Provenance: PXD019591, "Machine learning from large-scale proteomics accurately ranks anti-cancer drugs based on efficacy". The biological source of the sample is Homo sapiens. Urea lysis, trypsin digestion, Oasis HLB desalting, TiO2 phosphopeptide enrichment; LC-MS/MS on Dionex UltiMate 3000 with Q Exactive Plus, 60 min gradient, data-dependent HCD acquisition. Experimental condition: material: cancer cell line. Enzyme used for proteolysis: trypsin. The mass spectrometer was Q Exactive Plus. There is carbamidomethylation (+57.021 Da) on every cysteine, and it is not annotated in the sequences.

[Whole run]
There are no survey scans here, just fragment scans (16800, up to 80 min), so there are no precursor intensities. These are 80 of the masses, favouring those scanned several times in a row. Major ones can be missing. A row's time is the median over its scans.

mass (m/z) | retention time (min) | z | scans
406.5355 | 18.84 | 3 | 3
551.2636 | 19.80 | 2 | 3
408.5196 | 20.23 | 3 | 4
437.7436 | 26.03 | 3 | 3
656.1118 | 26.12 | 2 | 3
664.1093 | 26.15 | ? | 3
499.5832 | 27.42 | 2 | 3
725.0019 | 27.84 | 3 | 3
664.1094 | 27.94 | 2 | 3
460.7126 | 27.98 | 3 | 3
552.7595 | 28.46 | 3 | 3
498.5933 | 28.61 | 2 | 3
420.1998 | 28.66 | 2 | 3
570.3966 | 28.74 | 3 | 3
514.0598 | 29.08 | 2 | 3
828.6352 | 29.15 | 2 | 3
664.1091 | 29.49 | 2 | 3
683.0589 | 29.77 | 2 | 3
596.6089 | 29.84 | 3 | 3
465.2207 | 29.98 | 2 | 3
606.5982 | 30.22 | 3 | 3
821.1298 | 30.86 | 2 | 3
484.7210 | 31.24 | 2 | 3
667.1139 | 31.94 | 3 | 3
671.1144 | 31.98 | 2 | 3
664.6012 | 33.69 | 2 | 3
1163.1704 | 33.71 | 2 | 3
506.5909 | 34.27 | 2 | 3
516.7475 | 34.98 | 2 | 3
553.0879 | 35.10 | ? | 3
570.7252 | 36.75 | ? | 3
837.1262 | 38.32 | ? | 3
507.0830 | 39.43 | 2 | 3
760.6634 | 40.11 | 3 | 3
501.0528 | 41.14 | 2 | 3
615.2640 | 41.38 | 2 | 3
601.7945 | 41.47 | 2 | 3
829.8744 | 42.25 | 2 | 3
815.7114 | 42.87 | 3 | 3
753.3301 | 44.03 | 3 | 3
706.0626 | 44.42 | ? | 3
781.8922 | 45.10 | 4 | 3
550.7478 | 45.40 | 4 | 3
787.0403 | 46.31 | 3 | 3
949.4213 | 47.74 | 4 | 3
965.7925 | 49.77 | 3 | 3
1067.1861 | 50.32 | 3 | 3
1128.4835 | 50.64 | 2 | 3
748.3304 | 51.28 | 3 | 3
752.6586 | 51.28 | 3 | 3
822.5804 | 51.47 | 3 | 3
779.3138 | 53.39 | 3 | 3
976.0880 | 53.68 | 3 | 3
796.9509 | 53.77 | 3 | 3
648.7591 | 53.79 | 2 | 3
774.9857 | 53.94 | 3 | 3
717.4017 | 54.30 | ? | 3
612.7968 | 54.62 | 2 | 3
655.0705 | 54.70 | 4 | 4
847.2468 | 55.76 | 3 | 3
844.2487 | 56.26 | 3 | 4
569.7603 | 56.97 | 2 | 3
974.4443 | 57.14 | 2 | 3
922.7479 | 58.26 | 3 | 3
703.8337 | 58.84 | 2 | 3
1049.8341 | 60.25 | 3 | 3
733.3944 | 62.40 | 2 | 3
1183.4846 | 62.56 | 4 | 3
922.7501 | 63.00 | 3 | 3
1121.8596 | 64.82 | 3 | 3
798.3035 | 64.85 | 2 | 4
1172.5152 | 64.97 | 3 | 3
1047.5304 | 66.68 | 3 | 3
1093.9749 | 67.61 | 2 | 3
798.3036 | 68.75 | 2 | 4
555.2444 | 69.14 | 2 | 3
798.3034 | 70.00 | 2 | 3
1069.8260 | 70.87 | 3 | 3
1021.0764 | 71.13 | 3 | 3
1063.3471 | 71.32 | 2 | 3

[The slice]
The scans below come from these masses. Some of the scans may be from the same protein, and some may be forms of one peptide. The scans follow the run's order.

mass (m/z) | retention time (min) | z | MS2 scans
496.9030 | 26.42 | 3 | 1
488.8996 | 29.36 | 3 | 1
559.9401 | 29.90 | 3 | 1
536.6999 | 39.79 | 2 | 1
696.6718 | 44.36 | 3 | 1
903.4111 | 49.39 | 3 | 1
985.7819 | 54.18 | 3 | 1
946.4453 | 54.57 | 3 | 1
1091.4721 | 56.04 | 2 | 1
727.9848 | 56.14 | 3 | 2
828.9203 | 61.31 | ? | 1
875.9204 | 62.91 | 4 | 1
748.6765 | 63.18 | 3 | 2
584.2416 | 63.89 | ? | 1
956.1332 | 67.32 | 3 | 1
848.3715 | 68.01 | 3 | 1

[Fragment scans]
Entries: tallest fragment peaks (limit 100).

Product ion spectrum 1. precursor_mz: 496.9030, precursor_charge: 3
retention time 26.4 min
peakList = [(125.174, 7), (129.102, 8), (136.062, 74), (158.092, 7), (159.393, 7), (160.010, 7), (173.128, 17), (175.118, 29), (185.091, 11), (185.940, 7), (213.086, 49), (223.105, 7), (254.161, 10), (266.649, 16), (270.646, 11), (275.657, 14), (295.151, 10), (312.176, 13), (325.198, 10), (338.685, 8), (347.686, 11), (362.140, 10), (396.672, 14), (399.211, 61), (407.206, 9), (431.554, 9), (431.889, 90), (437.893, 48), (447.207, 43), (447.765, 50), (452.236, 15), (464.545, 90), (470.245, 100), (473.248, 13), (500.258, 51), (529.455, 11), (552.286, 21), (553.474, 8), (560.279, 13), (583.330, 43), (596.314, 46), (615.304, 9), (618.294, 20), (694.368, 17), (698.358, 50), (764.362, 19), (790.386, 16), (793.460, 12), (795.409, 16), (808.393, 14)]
Assignment: RPATST[Phospho]PDLASHR (tentative, 40%); alternatively RPATS[Phospho]TPDLASHR (doubtful, 35%); alternatively RPAT[Phospho]STPDLASHR (doubtful, 25%)
Source protein: Tyrosine-protein phosphatase non-receptor type 14 (PTPN14, Q15678)
Ions assigned (best match): 158.092 -> y1-NH3+ | 175.118 -> y1+ | 254.161 -> b2+ | 295.151 -> y2-NH3+ | 312.176 -> y2+ | 325.198 -> b3+ | 399.211 -> y3+ | 452.236 -> y4-H2O+ | 470.245 -> y4+ | 583.330 -> y5+ | 596.314 -> b6-H3PO4+ | 698.358 -> y6+ | 795.409 -> y7+ | 808.393 -> b8-H3PO4+

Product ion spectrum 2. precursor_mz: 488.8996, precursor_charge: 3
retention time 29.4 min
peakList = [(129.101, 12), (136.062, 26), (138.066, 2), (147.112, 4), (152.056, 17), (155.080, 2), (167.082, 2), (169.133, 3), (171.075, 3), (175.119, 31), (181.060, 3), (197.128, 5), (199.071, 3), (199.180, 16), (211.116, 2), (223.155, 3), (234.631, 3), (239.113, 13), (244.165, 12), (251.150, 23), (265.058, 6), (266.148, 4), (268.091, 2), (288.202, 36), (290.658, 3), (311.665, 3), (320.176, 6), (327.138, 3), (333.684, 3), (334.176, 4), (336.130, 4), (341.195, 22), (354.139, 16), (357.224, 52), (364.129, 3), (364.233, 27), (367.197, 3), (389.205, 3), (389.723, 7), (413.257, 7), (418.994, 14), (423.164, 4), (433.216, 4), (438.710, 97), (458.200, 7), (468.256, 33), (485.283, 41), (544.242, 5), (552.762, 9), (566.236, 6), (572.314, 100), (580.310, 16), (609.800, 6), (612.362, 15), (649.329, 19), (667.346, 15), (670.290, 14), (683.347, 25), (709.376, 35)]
Assignment: ILHTDSQSQS[Phospho]LR (confident, 99%)
Source protein: Tyrosine-protein phosphatase non-receptor type 14 (PTPN14, Q15678)
Ions assigned: 175.119 -> y1+ | 199.180 -> a2+ | 223.155 -> LH-CO internal | 239.113 -> HT internal | 251.150 -> LH internal | 288.202 -> y2+ | 290.658 -> b5++ | 327.138 -> y5-NH3++ | 334.176 -> b6++ | 336.130 -> HTD-H2O internal | 354.139 -> HTD internal | 357.224 -> y3-H3PO4+ | 364.233 -> b3+ | 485.283 -> y4-H3PO4+ | 566.236 -> y4-NH3+ | 572.314 -> y5-H3PO4+ | 580.310 -> b5+ | 649.329 -> b6-H2O+ | 667.346 -> b6+ | 670.290 -> y5+

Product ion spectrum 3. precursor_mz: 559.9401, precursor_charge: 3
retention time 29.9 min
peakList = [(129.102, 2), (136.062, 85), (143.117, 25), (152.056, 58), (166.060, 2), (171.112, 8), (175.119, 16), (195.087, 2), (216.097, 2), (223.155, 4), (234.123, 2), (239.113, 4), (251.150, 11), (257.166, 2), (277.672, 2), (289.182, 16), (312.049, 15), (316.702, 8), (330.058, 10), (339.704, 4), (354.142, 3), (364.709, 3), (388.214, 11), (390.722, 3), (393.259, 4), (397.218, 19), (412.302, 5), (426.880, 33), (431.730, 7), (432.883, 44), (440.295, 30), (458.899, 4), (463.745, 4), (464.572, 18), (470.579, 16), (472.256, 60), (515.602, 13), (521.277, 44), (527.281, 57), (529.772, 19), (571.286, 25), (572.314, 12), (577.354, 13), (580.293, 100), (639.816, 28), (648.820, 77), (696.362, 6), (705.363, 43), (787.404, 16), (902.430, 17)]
Assignment: RGILHTDSQS[Phospho]QSLR (doubtful, 35%); alternatively RGILHTDSQSQS[Phospho]LR (doubtful, 30%); alternatively RGILHTDS[Phospho]QSQSLR (doubtful, 20%)
Source protein: Tyrosine-protein phosphatase non-receptor type 14 (PTPN14, Q15678)
Ions assigned (best match): 175.119 -> y1+ | 289.182 -> b5++ | 339.704 -> b6++ | 354.142 -> HTD internal | 388.214 -> b7-H2O++ | 397.218 -> b7++ | 412.302 -> a4+ | 431.730 -> b8-H2O++ | 440.295 -> b4+ | 527.281 -> parent-H3PO4+++ | 572.314 -> y5-H3PO4+ | 577.354 -> b5+ | 787.404 -> y7-H3PO4+ | 902.430 -> y8-H3PO4+

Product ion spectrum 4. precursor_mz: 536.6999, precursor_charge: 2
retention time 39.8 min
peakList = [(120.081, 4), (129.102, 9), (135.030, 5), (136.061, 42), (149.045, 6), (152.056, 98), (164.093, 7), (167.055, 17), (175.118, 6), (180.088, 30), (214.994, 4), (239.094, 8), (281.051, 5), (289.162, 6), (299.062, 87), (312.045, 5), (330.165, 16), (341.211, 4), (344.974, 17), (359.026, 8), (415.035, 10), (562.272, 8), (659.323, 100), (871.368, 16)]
Assignment: MS[Phospho]DPSWNR (confident, 99%)
Source protein: GTPase-activating protein and VPS9 domain-containing protein 1 (GAPVD1, Q14C86)
Ions assigned: 175.118 -> y1+ | 289.162 -> y2+ | 330.165 -> y5++ | 562.272 -> y4+ | 659.323 -> y5+

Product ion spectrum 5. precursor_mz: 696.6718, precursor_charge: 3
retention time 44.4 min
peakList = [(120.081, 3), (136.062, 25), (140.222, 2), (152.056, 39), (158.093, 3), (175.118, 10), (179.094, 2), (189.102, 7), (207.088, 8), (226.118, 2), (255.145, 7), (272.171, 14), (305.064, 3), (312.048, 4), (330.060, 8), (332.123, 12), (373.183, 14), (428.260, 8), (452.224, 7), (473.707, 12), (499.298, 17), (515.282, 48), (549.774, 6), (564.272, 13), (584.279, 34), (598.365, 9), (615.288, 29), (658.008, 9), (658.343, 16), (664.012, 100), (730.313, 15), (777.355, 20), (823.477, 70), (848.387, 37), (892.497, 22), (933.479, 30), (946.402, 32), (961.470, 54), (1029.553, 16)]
Assignment: RTDGFAEAIHS[Phospho]PQVAGVPR (confident, 99%)
Source protein: Nucleoprotein TPR (TPR, P12270)
Ions assigned: 120.081 -> immonium F | 158.093 -> y1-NH3+ | 175.118 -> y1+ | 226.118 -> PQ internal | 255.145 -> y2-NH3+ | 272.171 -> y2+ | 305.064 -> HS[Phospho] internal | 373.183 -> b3+ | 428.260 -> y4+ | 499.298 -> y5+ | 515.282 -> y10-H3PO4++ | 564.272 -> y10++ | 584.279 -> b11-H3PO4++ | 598.365 -> y6+ | 664.012 -> parent-H3PO4+++ | 777.355 -> b7+ | 823.477 -> y8+ | 848.387 -> b8+ | 892.497 -> y9-H3PO4+ | 933.479 -> a9+ | 961.470 -> b9+ | 1029.553 -> y10-H3PO4+

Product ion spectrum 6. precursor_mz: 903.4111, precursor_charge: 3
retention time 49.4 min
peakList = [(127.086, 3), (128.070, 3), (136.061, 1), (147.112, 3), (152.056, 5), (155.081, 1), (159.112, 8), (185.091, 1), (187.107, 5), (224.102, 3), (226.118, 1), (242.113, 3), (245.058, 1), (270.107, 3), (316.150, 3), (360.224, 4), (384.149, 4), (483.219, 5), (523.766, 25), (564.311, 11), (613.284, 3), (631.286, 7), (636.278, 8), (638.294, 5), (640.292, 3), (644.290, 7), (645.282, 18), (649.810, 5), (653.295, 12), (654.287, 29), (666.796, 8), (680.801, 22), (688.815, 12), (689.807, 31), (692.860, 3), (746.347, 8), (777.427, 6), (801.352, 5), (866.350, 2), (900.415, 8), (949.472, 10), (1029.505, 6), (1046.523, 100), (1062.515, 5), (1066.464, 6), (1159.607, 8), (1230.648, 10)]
Assignment: unidentified

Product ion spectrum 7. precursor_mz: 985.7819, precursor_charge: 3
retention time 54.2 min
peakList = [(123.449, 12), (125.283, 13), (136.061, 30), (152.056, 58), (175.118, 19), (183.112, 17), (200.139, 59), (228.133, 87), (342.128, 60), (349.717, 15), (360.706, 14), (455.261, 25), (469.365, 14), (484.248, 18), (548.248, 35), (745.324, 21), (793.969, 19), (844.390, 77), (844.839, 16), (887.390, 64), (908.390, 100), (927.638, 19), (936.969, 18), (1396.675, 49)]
Assignment: NLNIINTHAYNQPEDLVYS[Phospho]QPEM[Oxidation]R (fairly confident, 90%)
Source protein: Tyrosine-protein phosphatase non-receptor type 14 (PTPN14, Q15678)
Ions assigned: 175.118 -> y1+ | 200.139 -> a2+ | 228.133 -> b2+ | 342.128 -> PED internal | 455.261 -> b4+ | 484.248 -> y4-CH4SO+ | 548.248 -> y4+ | 745.324 -> y6-H3PO4+ | 908.390 -> y7-H3PO4+ | 1396.675 -> b12+

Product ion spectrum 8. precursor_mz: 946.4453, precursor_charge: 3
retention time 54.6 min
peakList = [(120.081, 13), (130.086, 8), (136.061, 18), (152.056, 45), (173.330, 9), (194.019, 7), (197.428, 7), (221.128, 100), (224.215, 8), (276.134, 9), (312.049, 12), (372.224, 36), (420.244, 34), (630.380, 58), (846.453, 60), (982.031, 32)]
Assignment: TFQEDSS[Phospho]PVVHQSLQEVSEPLTATK (tentative, 40%); alternatively TFQEDS[Phospho]SPVVHQSLQEVSEPLTATK (doubtful, 10%); alternatively T[Phospho]FQEDSSPVVHQSLQEVSEPLTATK (doubtful, 10%)
Source protein: Tyrosine-protein phosphatase non-receptor type 14 (PTPN14, Q15678), if the peptide is right
Ions assigned (best match): 120.081 -> immonium F | 130.086 -> y1-NH3+ | 221.128 -> a2+ | 276.134 -> FQ internal | 420.244 -> y4+ | 630.380 -> y6+ | 846.453 -> y8+ | 982.031 -> y18++

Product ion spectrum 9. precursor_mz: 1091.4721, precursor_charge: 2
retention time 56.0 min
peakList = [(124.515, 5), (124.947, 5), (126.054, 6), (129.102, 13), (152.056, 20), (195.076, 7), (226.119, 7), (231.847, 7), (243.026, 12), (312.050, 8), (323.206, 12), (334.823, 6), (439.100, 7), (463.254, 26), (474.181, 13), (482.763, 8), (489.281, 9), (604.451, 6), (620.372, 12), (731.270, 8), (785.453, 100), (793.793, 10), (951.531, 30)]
Assignment: DKDDQEWESPS[Phospho]PPKPTVF (leaning, 75%); alternatively DKDDQEWES[Phospho]PSPPKPTVF (doubtful, 15%)
Source protein: Death-associated protein 1 (DAP, P51397)
Ions assigned (best match): 226.119 -> b2-H2O+ | 323.206 -> PPK internal | 463.254 -> y4+ | 474.181 -> b4+ | 620.372 -> PPKPTV internal | 731.270 -> b6+ | 785.453 -> y7+ | 951.531 -> y9-H3PO4+

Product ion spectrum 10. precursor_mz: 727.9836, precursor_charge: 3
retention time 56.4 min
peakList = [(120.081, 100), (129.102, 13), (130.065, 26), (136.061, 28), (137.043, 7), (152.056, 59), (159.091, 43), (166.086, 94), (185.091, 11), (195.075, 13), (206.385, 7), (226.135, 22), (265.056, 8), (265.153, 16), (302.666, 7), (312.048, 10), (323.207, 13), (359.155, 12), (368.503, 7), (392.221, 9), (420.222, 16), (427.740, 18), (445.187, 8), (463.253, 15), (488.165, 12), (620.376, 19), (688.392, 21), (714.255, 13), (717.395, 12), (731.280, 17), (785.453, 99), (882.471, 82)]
Assignment: DKDDQEWES[Phospho]PSPPKPTVF (tentative, 45%); alternatively DKDDQEWESPS[Phospho]PPKPTVF (tentative, 45%)
Source protein: Death-associated protein 1 (DAP, P51397)
Ions assigned (best match): 120.081 -> immonium F | 159.091 -> immonium W | 166.086 -> y1+ | 185.091 -> PS internal | 265.056 -> S[Phospho]P internal | 265.153 -> y2+ | 323.207 -> PPK internal | 359.155 -> b3+ | 427.740 -> y8-H2O++ | 463.253 -> y4+ | 620.376 -> PPKPTV internal | 688.392 -> y6+ | 714.255 -> b6-NH3+ | 731.280 -> b6+ | 785.453 -> y7+

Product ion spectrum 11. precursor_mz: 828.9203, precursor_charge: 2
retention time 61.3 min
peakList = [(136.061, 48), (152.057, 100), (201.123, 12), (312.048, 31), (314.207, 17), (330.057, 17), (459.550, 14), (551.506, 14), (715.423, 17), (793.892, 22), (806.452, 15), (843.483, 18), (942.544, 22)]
Assignment: RPPGPPLQVTSDLS[Phospho]L (leaning, 70%); alternatively RPPGPPLQVTS[Phospho]DLSL (doubtful, 15%)
Source protein: Isoform 2 of Formin-like protein 1 (FMNL1, O95466-2)
Ions assigned (best match): 201.123 -> y2-H3PO4+ | 314.207 -> y3-H3PO4+ | 715.423 -> b7+ | 843.483 -> b8+ | 942.544 -> b9+

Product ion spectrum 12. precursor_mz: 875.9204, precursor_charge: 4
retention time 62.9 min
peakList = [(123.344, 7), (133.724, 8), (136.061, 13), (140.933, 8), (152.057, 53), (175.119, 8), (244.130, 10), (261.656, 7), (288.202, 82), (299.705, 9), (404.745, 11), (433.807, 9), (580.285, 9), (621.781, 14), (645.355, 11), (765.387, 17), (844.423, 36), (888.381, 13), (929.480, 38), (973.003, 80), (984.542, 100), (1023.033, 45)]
Assignment: EVS[Phospho]SRPST[Phospho]PGLSVVSGISATSEDIPNKIEDLR (doubtful, 15%); alternatively EVSSRPST[Phospho]PGLS[Phospho]VVSGISATSEDIPNKIEDLR (doubtful, 15%); alternatively EVSS[Phospho]RPST[Phospho]PGLSVVSGISATSEDIPNKIEDLR (doubtful, 15%); alternatively EVSSRPS[Phospho]T[Phospho]PGLSVVSGISATSEDIPNKIEDLR (doubtful, 15%)
Source protein: GTPase-activating protein and VPS9 domain-containing protein 1 (GAPVD1, Q14C86), if the peptide is right
Ions assigned (best match): 175.119 -> y1+ | 244.130 -> VSG internal | 288.202 -> y2+ | 645.355 -> y5+ | 765.387 -> y13++ | 844.423 -> y15++ | 929.480 -> y17++ | 973.003 -> y18++ | 984.542 -> y8+

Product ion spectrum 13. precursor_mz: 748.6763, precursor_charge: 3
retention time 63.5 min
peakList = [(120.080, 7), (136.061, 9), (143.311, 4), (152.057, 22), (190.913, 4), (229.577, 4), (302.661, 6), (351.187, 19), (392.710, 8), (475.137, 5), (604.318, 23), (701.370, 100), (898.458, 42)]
Assignment: none found

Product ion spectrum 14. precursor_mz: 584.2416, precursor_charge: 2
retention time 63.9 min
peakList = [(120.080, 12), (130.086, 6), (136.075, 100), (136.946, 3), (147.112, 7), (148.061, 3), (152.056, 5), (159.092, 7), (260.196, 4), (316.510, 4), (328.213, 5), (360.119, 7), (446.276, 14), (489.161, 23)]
Assignment: YS[Phospho]DFEWLK (leaning, 65%); alternatively Y[Phospho]SDFEWLK (doubtful, 25%)
Source protein: Sorting nexin-12 (SNX12, Q9UMY4)
Ions assigned (best match): 120.080 -> immonium F | 130.086 -> y1-NH3+ | 136.075 -> immonium Y | 147.112 -> y1+ | 159.092 -> immonium W | 260.196 -> y2+ | 446.276 -> y3+

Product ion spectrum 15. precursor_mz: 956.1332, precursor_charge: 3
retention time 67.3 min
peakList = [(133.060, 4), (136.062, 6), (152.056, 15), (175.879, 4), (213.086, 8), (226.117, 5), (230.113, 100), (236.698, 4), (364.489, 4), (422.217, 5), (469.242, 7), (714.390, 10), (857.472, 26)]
Assignment: TQLY[Phospho]VTAQ[Deamidated]DEDQPVLLKEMPEIPK (doubtful, 25%); alternatively TQLY[Phospho]VTAQDEDQ[Deamidated]PVLLKEMPEIPK (doubtful, 25%)
Source protein: Interleukin-1 alpha (IL1A, P01583), if the peptide is right
Ions assigned (best match): 213.086 -> b2-NH3+ | 226.117 -> QP internal | 230.113 -> b2+ | 422.217 -> y7++ | 714.390 -> y6+

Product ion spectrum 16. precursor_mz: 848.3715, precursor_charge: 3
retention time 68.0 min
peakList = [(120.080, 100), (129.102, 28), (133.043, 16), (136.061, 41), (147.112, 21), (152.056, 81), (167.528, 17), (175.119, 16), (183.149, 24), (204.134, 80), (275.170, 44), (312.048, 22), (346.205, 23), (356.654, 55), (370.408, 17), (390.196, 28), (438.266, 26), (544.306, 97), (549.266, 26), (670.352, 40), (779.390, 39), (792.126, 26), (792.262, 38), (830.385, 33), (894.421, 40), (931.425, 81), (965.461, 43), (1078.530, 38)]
Assignment: PIGPDDAIDALSSDFTCGS[Phospho]PTAAGK (confident, 99%)
Source protein: Calpastatin (CAST, P20810)
Ions assigned: 120.080 -> immonium F | 129.102 -> y1-H2O+ | 133.043 -> immonium C(cam) | 147.112 -> y1+ | 183.149 -> a2+ | 204.134 -> y2+ | 275.170 -> y3+ | 346.205 -> y4+ | 544.306 -> y6+ | 670.352 -> y8-H3PO4+ | 779.390 -> b8+ | 830.385 -> y9-H3PO4+ | 894.421 -> b9+ | 931.425 -> y10-H3PO4+ | 965.461 -> b10+ | 1078.530 -> b11+

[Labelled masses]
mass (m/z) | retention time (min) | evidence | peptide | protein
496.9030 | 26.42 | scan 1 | RPATST[Phospho]PDLASHR (site uncertain) | PTPN14
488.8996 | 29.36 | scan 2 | ILHTDSQSQS[Phospho]LR | PTPN14
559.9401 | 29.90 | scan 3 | RGILHTDSQS[Phospho]QSLR (site uncertain) | PTPN14
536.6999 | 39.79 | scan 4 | MS[Phospho]DPSWNR | GAPVD1
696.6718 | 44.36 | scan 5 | RTDGFAEAIHS[Phospho]PQVAGVPR | TPR
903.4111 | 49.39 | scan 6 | unassigned | -
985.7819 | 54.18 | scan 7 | NLNIINTHAYNQPEDLVYS[Phospho]QPEM[Oxidation]R | PTPN14
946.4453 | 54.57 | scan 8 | TFQEDSS[Phospho]PVVHQSLQEVSEPLTATK (only a guess) | PTPN14, if the peptide is right
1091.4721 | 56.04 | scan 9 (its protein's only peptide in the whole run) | DKDDQEWESPS[Phospho]PPKPTVF (site uncertain) | DAP (rests on one peptide)
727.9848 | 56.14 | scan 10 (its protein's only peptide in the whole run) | DKDDQEWES[Phospho]PSPPKPTVF (site uncertain) | DAP (rests on one peptide)
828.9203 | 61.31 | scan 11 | RPPGPPLQVTSDLS[Phospho]L (site uncertain) | FMNL1
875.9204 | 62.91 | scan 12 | EVS[Phospho]SRPST[Phospho]PGLSVVSGISATSEDIPNKIEDLR (only a guess) | GAPVD1, if the peptide is right
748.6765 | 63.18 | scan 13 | unassigned | -
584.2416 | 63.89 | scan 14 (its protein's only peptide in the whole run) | YS[Phospho]DFEWLK (site uncertain) | SNX12 (rests on one peptide)
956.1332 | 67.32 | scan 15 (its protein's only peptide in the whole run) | TQLY[Phospho]VTAQ[Deamidated]DEDQPVLLKEMPEIPK (only a guess) | IL1A, if the peptide is right (rests on one peptide)
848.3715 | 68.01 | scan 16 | PIGPDDAIDALSSDFTCGS[Phospho]PTAAGK | CAST

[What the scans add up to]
- Scans 1, 2, 3 and 7: 4 peptides of Tyrosine-protein phosphatase non-receptor type 14 (PTPN14, Q15678). These scans cover residues 454-491 and 574-586 of its 1187 residues. Scan 8 may belong here too.